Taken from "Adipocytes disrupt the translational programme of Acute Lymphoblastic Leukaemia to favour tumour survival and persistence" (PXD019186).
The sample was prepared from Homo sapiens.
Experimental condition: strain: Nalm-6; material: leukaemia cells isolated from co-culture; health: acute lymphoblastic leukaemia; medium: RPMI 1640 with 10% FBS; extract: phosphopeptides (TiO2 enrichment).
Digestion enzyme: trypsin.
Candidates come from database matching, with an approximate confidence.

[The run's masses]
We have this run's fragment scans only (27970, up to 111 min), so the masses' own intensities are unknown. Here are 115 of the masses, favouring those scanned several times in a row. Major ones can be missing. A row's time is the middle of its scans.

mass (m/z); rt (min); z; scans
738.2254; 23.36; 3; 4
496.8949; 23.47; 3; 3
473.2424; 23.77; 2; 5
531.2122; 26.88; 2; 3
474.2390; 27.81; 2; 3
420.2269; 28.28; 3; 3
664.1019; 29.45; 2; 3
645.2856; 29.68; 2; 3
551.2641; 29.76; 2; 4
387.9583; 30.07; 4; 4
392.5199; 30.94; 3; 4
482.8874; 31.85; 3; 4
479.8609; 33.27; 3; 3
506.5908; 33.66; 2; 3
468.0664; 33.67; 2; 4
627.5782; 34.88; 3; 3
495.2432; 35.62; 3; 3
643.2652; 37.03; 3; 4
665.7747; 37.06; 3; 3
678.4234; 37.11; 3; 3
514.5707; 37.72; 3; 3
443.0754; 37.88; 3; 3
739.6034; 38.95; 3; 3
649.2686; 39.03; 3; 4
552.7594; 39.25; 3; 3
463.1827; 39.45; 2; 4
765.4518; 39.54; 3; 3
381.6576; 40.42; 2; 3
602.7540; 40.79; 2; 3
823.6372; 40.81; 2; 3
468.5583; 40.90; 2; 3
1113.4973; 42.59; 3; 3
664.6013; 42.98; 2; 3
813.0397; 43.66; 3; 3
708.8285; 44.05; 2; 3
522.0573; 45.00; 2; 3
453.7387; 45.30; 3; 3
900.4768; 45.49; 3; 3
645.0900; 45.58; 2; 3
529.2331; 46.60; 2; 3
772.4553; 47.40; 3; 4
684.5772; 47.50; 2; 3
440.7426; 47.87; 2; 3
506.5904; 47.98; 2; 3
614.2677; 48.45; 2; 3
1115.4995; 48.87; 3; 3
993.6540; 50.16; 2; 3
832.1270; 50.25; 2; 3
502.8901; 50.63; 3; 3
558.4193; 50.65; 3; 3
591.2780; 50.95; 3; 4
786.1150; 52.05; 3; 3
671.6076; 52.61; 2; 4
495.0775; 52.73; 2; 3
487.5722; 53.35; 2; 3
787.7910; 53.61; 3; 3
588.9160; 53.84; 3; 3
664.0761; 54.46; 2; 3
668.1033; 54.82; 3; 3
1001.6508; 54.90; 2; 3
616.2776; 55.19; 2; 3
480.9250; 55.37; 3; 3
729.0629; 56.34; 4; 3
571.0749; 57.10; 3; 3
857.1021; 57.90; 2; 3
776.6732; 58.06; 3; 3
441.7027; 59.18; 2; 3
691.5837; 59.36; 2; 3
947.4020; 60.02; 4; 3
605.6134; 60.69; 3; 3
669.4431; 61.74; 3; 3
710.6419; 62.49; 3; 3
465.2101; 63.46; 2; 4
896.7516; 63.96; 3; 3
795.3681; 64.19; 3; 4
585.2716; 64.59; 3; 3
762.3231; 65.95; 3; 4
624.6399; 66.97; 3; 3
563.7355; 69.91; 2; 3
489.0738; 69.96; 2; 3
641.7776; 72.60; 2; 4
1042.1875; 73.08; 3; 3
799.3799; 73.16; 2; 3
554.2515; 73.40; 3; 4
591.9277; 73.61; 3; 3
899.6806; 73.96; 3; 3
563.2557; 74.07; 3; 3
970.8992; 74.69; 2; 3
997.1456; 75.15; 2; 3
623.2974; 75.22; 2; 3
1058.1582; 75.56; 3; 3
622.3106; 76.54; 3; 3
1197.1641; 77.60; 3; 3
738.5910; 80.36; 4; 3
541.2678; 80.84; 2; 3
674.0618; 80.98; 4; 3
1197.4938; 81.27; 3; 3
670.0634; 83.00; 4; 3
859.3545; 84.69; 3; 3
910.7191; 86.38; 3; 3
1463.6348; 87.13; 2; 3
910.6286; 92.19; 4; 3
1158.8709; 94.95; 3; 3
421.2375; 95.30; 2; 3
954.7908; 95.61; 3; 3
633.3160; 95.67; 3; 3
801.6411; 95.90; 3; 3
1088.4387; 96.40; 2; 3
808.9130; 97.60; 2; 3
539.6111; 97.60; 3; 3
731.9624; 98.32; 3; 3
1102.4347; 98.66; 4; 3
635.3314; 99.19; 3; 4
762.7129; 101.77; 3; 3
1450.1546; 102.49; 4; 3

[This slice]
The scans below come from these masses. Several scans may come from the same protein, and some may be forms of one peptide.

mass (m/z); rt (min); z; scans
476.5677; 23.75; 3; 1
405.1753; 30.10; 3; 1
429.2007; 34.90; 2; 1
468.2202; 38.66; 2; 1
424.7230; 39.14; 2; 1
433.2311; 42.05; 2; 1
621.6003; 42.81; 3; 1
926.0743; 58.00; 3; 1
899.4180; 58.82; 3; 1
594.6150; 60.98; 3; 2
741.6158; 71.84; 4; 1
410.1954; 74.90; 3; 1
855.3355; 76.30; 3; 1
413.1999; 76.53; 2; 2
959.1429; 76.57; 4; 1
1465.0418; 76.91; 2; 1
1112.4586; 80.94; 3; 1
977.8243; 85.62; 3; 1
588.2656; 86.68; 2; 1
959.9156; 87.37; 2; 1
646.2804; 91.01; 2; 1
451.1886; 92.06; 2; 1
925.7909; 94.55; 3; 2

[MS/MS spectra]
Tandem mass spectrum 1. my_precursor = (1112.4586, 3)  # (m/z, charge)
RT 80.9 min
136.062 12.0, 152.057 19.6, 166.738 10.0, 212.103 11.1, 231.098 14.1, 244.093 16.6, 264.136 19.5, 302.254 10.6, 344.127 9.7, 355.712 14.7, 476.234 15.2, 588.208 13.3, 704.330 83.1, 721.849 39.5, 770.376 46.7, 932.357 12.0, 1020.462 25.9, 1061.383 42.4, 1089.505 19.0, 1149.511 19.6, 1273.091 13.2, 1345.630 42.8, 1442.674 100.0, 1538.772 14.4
Match: TEQDPNC[+57.0215]SEPDAEGVS[+79.9663]PPPVESQTPMDVDK [85%]
Assigned peaks: y13 1442.674, y6 704.330, y14++ 770.376, y12 1345.630, b9 1061.383, y13++ 721.849, y9 1020.462, y10 1149.511, int(QD) 244.093, y4 476.234, b2 231.098, int(PNC[+57.0215]SE) 588.208, b8 932.357, int(PN) 212.103, int(PMD) 344.127

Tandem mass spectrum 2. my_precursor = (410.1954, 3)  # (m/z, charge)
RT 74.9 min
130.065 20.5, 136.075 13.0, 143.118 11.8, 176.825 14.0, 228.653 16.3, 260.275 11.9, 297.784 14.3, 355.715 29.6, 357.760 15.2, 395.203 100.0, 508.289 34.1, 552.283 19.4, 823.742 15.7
Match: SLS[+79.9663]PGGAALGYR [70%]; S[+79.9663]LSPGGAALGYR [15%]
The site of the modification is ambiguous.
Assigned peaks (top candidate): y3 395.203, y4 508.289, b7-H3PO4 552.283, imm(Y) 136.075

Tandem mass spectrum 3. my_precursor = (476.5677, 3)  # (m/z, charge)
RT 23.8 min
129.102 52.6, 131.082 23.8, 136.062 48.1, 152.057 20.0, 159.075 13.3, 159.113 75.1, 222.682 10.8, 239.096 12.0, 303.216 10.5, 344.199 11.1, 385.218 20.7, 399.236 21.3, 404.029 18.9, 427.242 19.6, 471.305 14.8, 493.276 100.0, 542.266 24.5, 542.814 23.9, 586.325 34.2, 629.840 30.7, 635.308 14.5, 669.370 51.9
Match: ASSVSTKES[+79.9663]PARK [98%]
Assigned peaks: y9-H3PO4++ 493.276, y1-H2O 129.102, y6-H3PO4 669.370, y11-H3PO4++ 586.325, y12-H3PO4++ 629.840, y9++ 542.266, y10-H3PO4++ 542.814, a2 131.082, y7-H3PO4++ 399.236, y4 471.305, y11++ 635.308, b2 159.075, y2 303.216

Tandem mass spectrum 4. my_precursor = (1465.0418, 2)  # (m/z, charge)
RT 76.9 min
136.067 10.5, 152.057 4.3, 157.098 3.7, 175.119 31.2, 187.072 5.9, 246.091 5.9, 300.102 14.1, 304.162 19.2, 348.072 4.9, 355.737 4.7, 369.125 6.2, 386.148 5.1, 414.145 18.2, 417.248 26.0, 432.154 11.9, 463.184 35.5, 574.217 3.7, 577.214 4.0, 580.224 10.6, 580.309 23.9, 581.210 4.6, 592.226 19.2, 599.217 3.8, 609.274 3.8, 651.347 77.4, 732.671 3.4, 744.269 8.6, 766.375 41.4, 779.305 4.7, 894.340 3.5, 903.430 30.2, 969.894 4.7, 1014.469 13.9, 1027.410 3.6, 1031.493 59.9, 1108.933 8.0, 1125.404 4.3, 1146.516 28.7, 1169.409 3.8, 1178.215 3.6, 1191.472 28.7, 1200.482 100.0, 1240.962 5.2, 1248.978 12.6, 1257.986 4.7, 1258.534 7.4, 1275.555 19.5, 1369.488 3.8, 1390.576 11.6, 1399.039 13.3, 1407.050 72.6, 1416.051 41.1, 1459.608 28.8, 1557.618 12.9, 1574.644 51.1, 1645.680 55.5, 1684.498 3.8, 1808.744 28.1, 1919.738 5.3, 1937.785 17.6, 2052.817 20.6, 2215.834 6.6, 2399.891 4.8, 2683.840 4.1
Match: EGMNPSYDEYADS[+79.9663]DEDQHDAYLER [99%]
Assigned peaks: y20-H3PO4++ 1200.482, y5 651.347, y8 1031.493, y14-H3PO4 1645.680, y13-H3PO4 1574.644, y6 766.375, p-H3PO4++ 1416.051, int(PSYD) 463.184, y1 175.119, y7 903.430, y12-H3PO4 1459.608, y9 1146.516, y15-H3PO4 1808.744, y3 417.248, y4 580.309, y17-H3PO4 2052.817, y10 1275.555, int(PSYDE) 592.226, y2 304.162, b4-H2O 414.145, y16-H3PO4 1937.785, b3-H2O 300.102, y8-NH3 1014.469, b4 432.154, y11 1390.576, y10-NH3 1258.534, b2 187.072, int(MN) 246.091, y20-NH3++ 1240.962, b7 779.305, b6-NH3 599.217, b23-NH3++ 1369.488, b10-NH3 1169.409, b8 894.340

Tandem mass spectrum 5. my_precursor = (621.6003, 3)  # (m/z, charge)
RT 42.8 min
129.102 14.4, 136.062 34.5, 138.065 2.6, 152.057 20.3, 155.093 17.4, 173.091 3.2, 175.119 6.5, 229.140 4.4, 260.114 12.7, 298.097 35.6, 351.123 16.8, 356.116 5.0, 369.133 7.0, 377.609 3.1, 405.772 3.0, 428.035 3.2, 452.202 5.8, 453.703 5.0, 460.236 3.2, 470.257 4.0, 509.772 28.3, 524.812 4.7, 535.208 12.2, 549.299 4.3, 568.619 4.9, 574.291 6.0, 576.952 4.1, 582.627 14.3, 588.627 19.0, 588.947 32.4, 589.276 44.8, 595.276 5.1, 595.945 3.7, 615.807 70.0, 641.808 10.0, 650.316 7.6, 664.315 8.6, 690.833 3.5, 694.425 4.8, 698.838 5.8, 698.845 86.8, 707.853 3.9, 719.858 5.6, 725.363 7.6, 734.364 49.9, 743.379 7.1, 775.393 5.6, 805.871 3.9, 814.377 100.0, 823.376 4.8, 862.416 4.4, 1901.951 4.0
Match: HC[+57.0215]APS[+79.9663]PDRSPELSSSR [99%]
Assigned peaks: y15-H3PO4++ 814.377, y13-H3PO4++ 698.845, y11++ 615.807, y14-H3PO4++ 734.364, b2 298.097, p-H3PO4+++ 588.947, y9++ 509.772, b3-H2O 351.123, b5-H3PO4 535.208, y12-H3PO4++ 650.316, b3 369.133, y1 175.119, b8-H3PO4++ 452.202, y7 775.393, y5 549.299

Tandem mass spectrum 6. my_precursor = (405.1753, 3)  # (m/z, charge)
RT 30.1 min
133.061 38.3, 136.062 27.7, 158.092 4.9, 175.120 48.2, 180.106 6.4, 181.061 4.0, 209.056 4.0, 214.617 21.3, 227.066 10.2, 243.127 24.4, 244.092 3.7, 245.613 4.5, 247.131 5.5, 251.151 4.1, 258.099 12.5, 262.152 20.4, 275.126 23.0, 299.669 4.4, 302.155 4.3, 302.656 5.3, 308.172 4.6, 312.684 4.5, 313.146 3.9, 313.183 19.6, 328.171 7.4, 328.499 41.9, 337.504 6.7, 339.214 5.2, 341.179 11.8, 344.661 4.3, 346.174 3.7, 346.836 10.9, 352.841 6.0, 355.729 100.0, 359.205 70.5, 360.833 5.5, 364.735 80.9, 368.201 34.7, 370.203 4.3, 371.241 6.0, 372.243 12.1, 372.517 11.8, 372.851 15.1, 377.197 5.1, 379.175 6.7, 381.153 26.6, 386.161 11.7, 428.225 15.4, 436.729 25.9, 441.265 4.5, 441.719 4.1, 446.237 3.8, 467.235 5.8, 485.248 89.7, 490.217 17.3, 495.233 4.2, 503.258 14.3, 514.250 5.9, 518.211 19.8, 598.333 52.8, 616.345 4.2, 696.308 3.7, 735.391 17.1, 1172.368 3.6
Match: DQHHLGS[+79.9663]PSR [99%]
Assigned peaks: y5-H3PO4 485.248, y3 359.205, y6-H3PO4 598.333, y1 175.120, y7-H3PO4++ 368.201, b3 381.153, y8-H3PO4++ 436.729, y5-H3PO4++ 243.127, int(HH) 275.126, y4-H3PO4++ 214.617, y2 262.152, b4 518.211, a4 490.217, y7-H3PO4 735.391, y4-H3PO4 428.225, p-H3PO4+++ isotope 372.851, p-H3PO4+++ 372.517, b2-NH3 227.066, b7-H3PO4++ 379.175, y3++ 180.106, int(HH-CO) 247.131, y1-NH3 158.092, int(HLG) 308.172, y6-H3PO4++ 299.669, b6++ 344.661, int(HL) 251.151, b2 244.092, y6 696.308

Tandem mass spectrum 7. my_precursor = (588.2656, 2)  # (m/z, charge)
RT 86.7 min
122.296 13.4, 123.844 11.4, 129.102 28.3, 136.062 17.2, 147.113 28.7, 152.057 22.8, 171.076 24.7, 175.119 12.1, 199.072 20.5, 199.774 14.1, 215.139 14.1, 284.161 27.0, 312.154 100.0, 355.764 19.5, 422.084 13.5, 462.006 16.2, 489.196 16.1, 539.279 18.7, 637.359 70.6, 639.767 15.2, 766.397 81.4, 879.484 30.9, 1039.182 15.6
Match: S[+79.9663]ELEFETLK [99%]
Assigned peaks: b3-H3PO4 312.154, y6 766.397, y5 637.359, y7 879.484, y1 147.113, y1-H2O 129.102, b2-H3PO4 199.072, p-H3PO4++ 539.279, int(TL) 215.139

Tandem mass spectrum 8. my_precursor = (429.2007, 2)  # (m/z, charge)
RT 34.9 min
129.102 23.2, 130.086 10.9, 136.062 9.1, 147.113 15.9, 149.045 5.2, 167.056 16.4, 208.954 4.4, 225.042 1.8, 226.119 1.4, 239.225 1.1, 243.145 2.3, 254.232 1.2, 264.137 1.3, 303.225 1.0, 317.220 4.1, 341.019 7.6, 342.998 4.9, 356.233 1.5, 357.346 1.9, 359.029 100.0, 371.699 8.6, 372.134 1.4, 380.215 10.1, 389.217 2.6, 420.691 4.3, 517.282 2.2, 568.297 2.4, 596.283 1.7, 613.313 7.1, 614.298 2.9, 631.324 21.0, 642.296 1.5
Match: KNS[+79.9663]MGIK [85%]
Assigned peaks: y1-H2O 129.102, y6-H3PO4 631.324, y1 147.113, y1-NH3 130.086, p-H3PO4++ 380.215, b6-H3PO4 613.313, p-NH3++ 420.691, y3 317.220, b2 243.145, y5-H3PO4 517.282, b2-NH3 226.119

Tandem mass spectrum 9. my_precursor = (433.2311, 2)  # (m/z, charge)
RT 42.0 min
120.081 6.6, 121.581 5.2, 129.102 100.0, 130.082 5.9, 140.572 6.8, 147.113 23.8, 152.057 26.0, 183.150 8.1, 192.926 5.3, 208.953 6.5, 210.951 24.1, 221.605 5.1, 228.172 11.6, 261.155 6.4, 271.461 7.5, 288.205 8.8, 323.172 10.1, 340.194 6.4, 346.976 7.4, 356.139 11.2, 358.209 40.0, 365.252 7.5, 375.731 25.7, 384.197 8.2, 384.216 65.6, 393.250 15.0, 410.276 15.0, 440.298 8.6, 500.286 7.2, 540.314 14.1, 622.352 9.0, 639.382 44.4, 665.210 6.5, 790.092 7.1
Match: KVS[+79.9663]LPNK [99%]
Assigned peaks: y1-H2O 129.102, y6-H3PO4 639.382, y3 358.209, y1 147.113, b4-H3PO4 410.276, y5-H3PO4 540.314, b2 228.172, y2 261.155

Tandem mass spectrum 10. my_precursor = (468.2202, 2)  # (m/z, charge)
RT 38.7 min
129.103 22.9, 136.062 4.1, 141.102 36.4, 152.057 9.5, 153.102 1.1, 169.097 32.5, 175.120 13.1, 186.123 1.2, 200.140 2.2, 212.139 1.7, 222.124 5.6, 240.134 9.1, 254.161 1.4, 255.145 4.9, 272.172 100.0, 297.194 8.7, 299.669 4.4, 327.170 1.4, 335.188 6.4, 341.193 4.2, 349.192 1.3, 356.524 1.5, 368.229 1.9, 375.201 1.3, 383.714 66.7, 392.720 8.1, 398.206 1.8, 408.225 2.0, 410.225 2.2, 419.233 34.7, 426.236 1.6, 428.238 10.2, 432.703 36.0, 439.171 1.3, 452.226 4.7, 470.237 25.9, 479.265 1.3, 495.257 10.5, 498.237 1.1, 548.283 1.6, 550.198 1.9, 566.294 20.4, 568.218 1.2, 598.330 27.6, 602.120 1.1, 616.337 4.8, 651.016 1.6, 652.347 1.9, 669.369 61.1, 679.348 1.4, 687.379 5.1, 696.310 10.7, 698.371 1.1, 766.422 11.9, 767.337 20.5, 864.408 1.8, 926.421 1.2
Match: APAKES[+79.9663]PR [99%]
Assigned peaks: y2 272.172, y7-H3PO4++ 383.714, y6-H3PO4 669.369, a2 141.102, y7++ 432.703, p-H3PO4++ 419.233, b2 169.097, y5-H3PO4 598.330, y4-H3PO4 470.237, y6 767.337, b6-H3PO4 566.294, y1 175.120, y7-H3PO4 766.422, y5 696.310, b3 240.134, int(PAK) 297.194, y6-H3PO4++ 335.188, b3-H2O 222.124, y2-NH3 255.145, y5-H3PO4++ 299.669, y3-H3PO4 341.193, int(AK) 200.140, b4 368.229, y4-H2O 550.198, y7 864.408, a3 212.139, int(PAKE) 426.236, y2-H2O 254.161, b5-H2O 479.265, y3 439.171, y4 568.218

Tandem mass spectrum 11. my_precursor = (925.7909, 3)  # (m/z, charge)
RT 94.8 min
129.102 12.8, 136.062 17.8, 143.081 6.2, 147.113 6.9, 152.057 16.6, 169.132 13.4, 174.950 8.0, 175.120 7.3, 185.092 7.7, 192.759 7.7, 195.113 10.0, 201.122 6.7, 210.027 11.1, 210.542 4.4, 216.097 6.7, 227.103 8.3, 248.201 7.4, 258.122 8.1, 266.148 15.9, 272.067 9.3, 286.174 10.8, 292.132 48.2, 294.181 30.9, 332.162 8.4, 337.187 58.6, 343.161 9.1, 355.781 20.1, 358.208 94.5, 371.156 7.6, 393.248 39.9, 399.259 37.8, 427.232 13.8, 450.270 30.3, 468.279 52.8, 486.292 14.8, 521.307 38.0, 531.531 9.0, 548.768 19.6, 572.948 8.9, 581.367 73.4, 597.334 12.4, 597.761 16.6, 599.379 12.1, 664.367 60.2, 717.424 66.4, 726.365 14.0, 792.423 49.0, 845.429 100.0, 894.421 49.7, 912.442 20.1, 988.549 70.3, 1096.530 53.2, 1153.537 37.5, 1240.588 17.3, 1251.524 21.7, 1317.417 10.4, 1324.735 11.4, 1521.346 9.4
Match: AAEPPVVQPVPPAALSGPSGEEGLS[+79.9663]PGGK [99%]
Assigned peaks: y19-H3PO4++ 845.429, y4 358.208, b10 988.549, b7 664.367, int(PPAA) 337.187, y12-H3PO4 1096.530, y19++ 894.421, b8 792.423, int(PPVV) 393.248, int(PPVVQ) 521.307, y13-H3PO4 1153.537, int(PPV) 294.181, int(PPAAL) 450.270, y13 1251.524, y10-H3PO4 912.442, y12-H3PO4++ 548.768, y14-H3PO4 1240.588, y12++ 597.761, int(PPA) 266.148, y8-H3PO4 726.365, y5-H3PO4 427.232, y1-H2O 129.102, y7-H3PO4 597.334, b14 1324.735, int(PP) 195.113, int(EP) 227.103, int(PS) 185.092, int(PSGE) 371.156, y1 147.113, int(LS) 201.122, b2 143.081

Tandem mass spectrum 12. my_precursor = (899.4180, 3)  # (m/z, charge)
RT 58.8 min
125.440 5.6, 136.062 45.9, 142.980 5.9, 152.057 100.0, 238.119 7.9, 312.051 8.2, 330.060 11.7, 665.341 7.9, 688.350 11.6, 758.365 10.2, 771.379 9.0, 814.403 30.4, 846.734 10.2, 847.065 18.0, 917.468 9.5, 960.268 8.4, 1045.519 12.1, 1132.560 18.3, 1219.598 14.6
Match: SAPAS[+79.9663]PNHAGVLSAHSSGAQTPESLSR [35%]; S[+79.9663]APASPNHAGVLSAHSSGAQTPESLSR [20%]
The site of the modification is ambiguous.
Assigned peaks (top candidate): y16++ 814.403, y11 1132.560, y12 1219.598, y10 1045.519, y6 688.350, y8 917.468, b3-H2O 238.119

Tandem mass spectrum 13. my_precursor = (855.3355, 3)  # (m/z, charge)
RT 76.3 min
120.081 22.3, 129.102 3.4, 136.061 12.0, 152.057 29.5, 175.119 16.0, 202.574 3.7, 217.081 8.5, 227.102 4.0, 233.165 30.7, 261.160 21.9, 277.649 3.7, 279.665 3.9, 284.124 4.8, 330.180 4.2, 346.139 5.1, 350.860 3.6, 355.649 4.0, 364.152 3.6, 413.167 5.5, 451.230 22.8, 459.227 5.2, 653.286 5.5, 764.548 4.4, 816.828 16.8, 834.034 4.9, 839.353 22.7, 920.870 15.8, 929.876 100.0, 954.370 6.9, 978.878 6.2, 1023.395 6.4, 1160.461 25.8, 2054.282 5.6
Match: IFSEMPEGESAQHS[+79.9663]DGESDFER [90%]
Assigned peaks: y17-H3PO4++ 929.876, a2 233.165, y10-H3PO4 1160.461, y3 451.230, y7 839.353, imm(F) 120.081, b2 261.160, y15-H3PO4++ 816.828, y1 175.119, int(SE) 217.081, y9-H3PO4 1023.395, y5 653.286, int(PEGE) 413.167, b4-H2O 459.227, int(FSE-H2O) 346.139, int(PEG) 284.124, b3-H2O 330.180, int(PE) 227.102, int(FSE) 364.152

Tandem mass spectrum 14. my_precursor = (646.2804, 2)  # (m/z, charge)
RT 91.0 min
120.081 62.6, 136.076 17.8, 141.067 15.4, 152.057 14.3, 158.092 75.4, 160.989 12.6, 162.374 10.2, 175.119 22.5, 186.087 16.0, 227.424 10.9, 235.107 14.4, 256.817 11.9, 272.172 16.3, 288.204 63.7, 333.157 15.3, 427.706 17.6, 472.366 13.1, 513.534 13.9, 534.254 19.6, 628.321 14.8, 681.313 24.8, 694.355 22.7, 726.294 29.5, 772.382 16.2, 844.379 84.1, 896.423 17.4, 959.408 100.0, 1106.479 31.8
Match: NAFDYFNNMR [99%]
Assigned peaks: y7 959.408, y6 844.379, a2 158.092, imm(F) 120.081, y8 1106.479, y5 681.313, y1 175.119, y4 534.254, imm(Y) 136.076, b2 186.087, b3 333.157

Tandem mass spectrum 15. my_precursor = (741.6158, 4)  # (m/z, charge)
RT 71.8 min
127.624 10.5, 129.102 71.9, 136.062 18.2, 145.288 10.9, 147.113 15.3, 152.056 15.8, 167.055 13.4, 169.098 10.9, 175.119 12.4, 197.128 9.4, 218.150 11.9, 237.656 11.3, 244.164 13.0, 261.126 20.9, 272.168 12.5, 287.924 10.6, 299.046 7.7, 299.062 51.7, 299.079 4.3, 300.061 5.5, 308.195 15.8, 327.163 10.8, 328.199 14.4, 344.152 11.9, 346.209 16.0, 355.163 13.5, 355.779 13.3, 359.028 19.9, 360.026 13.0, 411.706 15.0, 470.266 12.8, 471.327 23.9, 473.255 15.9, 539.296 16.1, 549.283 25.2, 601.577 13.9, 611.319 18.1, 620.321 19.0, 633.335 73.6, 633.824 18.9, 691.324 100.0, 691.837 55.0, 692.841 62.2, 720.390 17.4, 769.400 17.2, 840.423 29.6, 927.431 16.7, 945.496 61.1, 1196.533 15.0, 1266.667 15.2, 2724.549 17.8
Match: KQEGPATQVDSAVGTLPATS[+79.9663]PQSTSVQAK [75%]; KQEGPATQVDSAVGTLPAT[+79.9663]SPQSTSVQAK [10%]
The site of the modification is ambiguous.
Assigned peaks (top candidate): y13++ 691.324, y1-H2O 129.102, y9 945.496, b8 840.423, b6 611.319, y7 720.390, y3 346.209, y9++ 473.255, y1 147.113, b8-H2O++ 411.706, y11-NH3 1196.533, y3-H2O 328.199, int(EGPA) 355.163, y2 218.150

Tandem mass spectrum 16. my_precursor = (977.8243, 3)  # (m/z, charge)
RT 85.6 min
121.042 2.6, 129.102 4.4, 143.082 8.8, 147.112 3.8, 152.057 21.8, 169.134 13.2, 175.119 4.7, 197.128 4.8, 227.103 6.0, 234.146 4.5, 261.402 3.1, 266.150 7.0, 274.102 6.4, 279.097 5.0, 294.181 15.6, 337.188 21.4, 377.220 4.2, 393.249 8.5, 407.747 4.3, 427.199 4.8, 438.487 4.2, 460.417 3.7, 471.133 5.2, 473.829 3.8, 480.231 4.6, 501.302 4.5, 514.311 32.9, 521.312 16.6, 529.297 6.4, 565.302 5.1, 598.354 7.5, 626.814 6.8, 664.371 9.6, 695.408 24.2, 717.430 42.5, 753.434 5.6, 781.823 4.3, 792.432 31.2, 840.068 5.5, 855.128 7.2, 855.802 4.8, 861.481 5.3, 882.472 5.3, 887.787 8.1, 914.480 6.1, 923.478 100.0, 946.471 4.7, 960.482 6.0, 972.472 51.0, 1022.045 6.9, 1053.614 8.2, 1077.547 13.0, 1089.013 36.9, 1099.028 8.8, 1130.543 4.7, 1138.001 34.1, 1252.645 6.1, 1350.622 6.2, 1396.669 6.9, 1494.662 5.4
Against scan 11, this peptide measures about 156.10 Da heavier. The peaks in common include scan 11's b2, b7 and b8. Shifted by that mass, divided by the ion's charge: scan 11's y4 to 514.311 (y5 here), y19++ to 972.472 (y20++ here).
Match: AAEPPVVQPVPPAALSGPSGEEGLS[+79.9663]PGGKR [90%]
Assigned peaks: y20-H3PO4++ 923.478, y20++ 972.472, y5 514.311, b8 792.432, int(PPAA) 337.188, int(PPVVQ) 521.312, int(PPV) 294.181, int(PV-CO) 169.134, b7 664.371, b2 143.082, int(PPVV) 393.249, int(PPA) 266.150, y15-H3PO4 1396.669, y13-H3PO4++ 626.814, y13 1350.622, y13-H3PO4 1252.645, int(EP) 227.103, y8-H3PO4 753.434, y15 1494.662, y9-H3PO4 882.472, b6 565.302, int(PV) 197.128, y1 175.119, y8-H3PO4++ 377.220

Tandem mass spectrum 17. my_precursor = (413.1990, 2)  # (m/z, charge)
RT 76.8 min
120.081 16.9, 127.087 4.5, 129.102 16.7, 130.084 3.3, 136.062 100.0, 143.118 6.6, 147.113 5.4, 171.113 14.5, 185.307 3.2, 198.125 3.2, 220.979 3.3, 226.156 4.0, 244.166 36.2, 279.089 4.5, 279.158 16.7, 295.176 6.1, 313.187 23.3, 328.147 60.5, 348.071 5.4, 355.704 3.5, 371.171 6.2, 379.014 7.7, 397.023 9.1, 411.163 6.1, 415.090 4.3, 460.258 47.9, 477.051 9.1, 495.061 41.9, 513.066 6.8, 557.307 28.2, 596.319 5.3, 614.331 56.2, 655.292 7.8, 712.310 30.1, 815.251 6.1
Match: LGPFS[+79.9663]PK [99%]
Assigned peaks: y5++ 328.147, y6-H3PO4 614.331, y4-H3PO4 460.258, y2 244.166, y6 712.310, y5-H3PO4 557.307, y3-H3PO4 313.187, imm(F) 120.081, y1-H2O 129.102, y5-H3PO4++ 279.158, b2 171.113, y5 655.292, a2 143.118, y3 411.163, y1 147.113, y2-H2O 226.156

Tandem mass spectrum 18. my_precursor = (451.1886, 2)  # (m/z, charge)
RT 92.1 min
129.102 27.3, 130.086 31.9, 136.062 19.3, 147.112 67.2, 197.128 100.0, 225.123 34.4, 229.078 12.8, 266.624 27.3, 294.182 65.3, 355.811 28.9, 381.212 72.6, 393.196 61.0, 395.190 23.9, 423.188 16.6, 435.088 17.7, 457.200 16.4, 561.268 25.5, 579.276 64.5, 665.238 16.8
Match: [-17.0265]-QLS[+79.9663]ESFK [99%]
Assigned peaks: a2 197.128, y3 381.212, y1 147.112, y2 294.182, y5-H3PO4 579.276, b2 225.123, y1-NH3 130.086, y1-H2O 129.102, b4-H3PO4 423.188

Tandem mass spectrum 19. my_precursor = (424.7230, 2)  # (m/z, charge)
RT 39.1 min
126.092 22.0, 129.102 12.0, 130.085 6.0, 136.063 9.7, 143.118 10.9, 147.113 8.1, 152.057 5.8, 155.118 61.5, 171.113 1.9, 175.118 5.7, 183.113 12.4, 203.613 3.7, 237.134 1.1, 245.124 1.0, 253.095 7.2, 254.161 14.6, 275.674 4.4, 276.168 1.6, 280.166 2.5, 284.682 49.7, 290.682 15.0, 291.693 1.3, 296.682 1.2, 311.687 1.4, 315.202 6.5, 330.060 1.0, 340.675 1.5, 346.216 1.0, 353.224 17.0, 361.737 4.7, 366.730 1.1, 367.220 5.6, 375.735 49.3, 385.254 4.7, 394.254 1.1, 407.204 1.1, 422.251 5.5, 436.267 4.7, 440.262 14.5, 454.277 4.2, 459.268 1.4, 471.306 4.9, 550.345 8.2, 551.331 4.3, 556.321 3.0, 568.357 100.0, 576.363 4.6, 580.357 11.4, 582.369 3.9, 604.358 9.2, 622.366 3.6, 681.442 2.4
Match: S[+79.9663]LPRPAK [99%]
Assigned peaks: y5 568.357, y5++ 284.682, p-H3PO4++ 375.735, int(PR) 254.161, b2-H3PO4 183.113, y1-H2O 129.102, b6-H3PO4 604.358, y1 147.113, a2 253.095, y3 315.202, y1-NH3 130.085, int(PRPA) 422.251, y4 471.306, b4-H3PO4 436.267, y5-NH3 551.331, y4-NH3 454.277, b3-H3PO4 280.166, y6 681.442, y5-NH3++ 276.168

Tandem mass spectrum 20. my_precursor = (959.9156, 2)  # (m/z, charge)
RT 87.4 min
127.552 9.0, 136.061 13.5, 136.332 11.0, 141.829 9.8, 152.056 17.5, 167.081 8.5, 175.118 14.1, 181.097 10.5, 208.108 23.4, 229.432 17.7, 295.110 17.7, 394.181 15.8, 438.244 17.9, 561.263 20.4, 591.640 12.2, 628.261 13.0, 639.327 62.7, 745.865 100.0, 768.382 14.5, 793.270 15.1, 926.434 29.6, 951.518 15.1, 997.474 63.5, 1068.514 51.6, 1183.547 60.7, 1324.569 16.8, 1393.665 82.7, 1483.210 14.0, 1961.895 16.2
Match: SSSS[+79.9663]PPIDAASAEPYGFR [55%]; S[+79.9663]SSSPPIDAASAEPYGFR [15%]; SS[+79.9663]SSPPIDAASAEPYGFR [15%]; SSS[+79.9663]SPPIDAASAEPYGFR [15%]
The site of the modification is ambiguous.
Assigned peaks (top candidate): y14++ 745.865, y13 1393.665, y9 997.474, y5 639.327, y11 1183.547, y10 1068.514, y8 926.434, y6 768.382, y1 175.118

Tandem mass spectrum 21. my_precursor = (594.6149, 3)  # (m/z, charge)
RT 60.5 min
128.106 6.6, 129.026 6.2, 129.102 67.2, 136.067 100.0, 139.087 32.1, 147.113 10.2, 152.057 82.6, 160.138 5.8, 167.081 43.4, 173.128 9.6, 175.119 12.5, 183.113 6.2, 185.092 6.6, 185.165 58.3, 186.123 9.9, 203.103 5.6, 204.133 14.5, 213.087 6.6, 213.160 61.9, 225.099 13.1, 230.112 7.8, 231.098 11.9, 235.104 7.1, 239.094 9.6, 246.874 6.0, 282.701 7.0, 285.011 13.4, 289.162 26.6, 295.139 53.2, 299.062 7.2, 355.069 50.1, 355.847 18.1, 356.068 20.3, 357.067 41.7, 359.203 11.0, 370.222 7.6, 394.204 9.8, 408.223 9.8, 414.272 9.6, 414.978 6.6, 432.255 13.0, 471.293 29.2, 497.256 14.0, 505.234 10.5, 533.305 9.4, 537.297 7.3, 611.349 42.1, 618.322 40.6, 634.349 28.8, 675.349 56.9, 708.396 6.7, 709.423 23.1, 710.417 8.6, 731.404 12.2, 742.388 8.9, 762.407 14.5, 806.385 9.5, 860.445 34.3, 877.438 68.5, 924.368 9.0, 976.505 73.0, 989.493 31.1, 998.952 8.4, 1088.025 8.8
Match: S[+79.9663]PQVKPASTMGM[+15.9949]GPLGK [65%]; SPQVKPAS[+79.9663]TMGM[+15.9949]GPLGK [25%]; SPQVKPAST[+79.9663]MGM[+15.9949]GPLGK [10%]
The site of the modification is ambiguous.
Assigned peaks (top candidate): y1-H2O 129.102, y7 675.349, b3-H3PO4 295.139, b2-H3PO4 167.081, y7-CH4SO 611.349, y6 618.322, y5 471.293, y2 204.133, y1 147.113, y2-H2O 186.123, b4-H3PO4 394.204, y4 414.272, y8 806.385, y8-CH4SO 742.388

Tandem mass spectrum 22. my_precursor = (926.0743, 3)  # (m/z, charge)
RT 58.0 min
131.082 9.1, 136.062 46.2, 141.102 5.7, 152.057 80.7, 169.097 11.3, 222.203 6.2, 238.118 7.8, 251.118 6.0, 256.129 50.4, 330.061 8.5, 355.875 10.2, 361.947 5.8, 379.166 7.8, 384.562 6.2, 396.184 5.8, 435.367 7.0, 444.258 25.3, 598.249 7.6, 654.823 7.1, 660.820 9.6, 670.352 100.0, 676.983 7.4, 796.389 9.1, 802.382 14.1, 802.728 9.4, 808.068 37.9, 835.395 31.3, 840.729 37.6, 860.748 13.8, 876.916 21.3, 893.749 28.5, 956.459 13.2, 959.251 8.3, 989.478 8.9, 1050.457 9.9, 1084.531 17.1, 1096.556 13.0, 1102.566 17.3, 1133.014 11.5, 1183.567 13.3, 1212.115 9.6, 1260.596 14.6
Match: SAPASPNHAGVLSAHSSGAQT[+79.9663]PESLS[+79.9663]R [45%]; SAPASPNHAGVLSAHSSGAQT[+79.9663]PES[+79.9663]LSR [30%]
The site of the modification is ambiguous.
Assigned peaks (top candidate): y6-H3PO4 670.352, b3 256.129, y4-H3PO4 444.258, b12 1102.566, y25-H3PO4++ 1260.596, y22-H3PO4++ 1133.014, y9-H3PO4 1050.457, a2 131.082, b11 989.478, b3-H2O 238.118, b5-H2O 396.184

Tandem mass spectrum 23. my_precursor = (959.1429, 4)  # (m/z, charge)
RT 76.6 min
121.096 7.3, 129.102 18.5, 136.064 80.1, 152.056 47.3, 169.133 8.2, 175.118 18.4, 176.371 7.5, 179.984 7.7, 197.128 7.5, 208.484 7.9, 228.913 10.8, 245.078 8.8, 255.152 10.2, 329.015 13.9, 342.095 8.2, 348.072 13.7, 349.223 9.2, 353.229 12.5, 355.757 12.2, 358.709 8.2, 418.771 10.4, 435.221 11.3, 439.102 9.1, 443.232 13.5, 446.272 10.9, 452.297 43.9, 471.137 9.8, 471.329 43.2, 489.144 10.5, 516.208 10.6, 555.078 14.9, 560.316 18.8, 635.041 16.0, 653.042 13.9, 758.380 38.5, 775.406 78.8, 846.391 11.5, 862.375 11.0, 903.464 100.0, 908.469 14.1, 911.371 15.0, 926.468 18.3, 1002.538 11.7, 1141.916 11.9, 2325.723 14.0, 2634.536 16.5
Match: VPVRPPQQYS[+79.9663]DDEDDYEDDEEDDVQNTNSALR [70%]; VPVRPPQQY[+79.9663]SDDEDDYEDDEEDDVQNTNSALR [15%]
The site of the modification is ambiguous.
Assigned peaks (top candidate): y8 903.464, y7 775.406, b4 452.297, y7-NH3 758.380, y5 560.316, y1 175.118, b15++ 911.371, y8-H2O++ 443.232, int(PVR) 353.229, y9 1002.538, b15-H3PO4++ 862.375, y4 446.272, int(EDDE) 489.144, int(DE) 245.078, a2 169.133, b2 197.128

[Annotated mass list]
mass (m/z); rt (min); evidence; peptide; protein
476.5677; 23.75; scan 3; ASSVSTKES[+79.9663]PARK; TCOF1
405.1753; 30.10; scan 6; DQHHLGS[+79.9663]PSR; BRD9
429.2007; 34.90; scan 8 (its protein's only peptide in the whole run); KNS[+79.9663]MGIK; DDHD2 (rests on one peptide)
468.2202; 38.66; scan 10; APAKES[+79.9663]PR; TCOF1
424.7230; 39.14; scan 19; S[+79.9663]LPRPAK; NAV1
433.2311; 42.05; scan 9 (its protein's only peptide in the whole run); KVS[+79.9663]LPNK; ANKRD30B (rests on one peptide)
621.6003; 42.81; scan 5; HC[+57.0215]APS[+79.9663]PDRSPELSSSR; RBM15
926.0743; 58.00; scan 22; SAPASPNHAGVLSAHSSGAQT[+79.9663]PESLS[+79.9663]R (only a guess); FOXK2, if the peptide is right
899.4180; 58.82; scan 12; SAPAS[+79.9663]PNHAGVLSAHSSGAQTPESLSR (only a guess); FOXK2, if the peptide is right
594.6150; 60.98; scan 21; S[+79.9663]PQVKPASTMGM[+15.9949]GPLGK (site uncertain); TCOF1
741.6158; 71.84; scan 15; KQEGPATQVDSAVGTLPATS[+79.9663]PQSTSVQAK (site uncertain); a variant or close relative of TCOF1
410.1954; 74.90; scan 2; SLS[+79.9663]PGGAALGYR (site uncertain); RBM15
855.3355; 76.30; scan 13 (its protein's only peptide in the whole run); IFSEMPEGESAQHS[+79.9663]DGESDFER; ZSCAN2 (rests on one peptide)
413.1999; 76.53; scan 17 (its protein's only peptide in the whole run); LGPFS[+79.9663]PK; ZNF296 (rests on one peptide)
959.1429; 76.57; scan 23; VPVRPPQQYS[+79.9663]DDEDDYEDDEEDDVQNTNSALR (site uncertain); BAP1
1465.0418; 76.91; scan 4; EGMNPSYDEYADS[+79.9663]DEDQHDAYLER; SSRP1
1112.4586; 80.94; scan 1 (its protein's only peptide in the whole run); TEQDPNC[+57.0215]SEPDAEGVS[+79.9663]PPPVESQTPMDVDK; PKNOX1 (rests on one peptide)
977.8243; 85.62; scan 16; AAEPPVVQPVPPAALSGPSGEEGLS[+79.9663]PGGKR; KDM6B
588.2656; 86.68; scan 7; S[+79.9663]ELEFETLK; WDR44
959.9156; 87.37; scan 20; SSSS[+79.9663]PPIDAASAEPYGFR (site uncertain); MAP1B
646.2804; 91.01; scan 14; NAFDYFNNMR; WDR44
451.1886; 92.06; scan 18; [-17.0265]-QLS[+79.9663]ESFK; SSRP1
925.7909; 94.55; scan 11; AAEPPVVQPVPPAALSGPSGEEGLS[+79.9663]PGGK; KDM6B

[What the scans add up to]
- Scans 2 and 5: 2 peptides of RNA-binding protein 15 (RBM15, Q96T37). These scans cover residues 292-303 and 666-681 of its 977 residues.
- Scans 3, 10, 15 and 21: 4 peptides of Treacle protein (TCOF1, Q13428) or of its close relatives.
- Scans 4 and 18: 2 peptides of FACT complex subunit SSRP1 (SSRP1, Q08945). These scans cover residues 432-455 and 655-661 of its 709 residues.
- Scans 7 and 14: 2 peptides of WD repeat-containing protein 44 (WDR44, Q5JSH3). These scans cover residues 262-270 and 542-551 of its 913 residues.
- Scans 11 and 16: 2 peptides of Lysine-specific demethylase 6B (KDM6B, O15054). These scans cover residues 200-229 of its 1643 residues.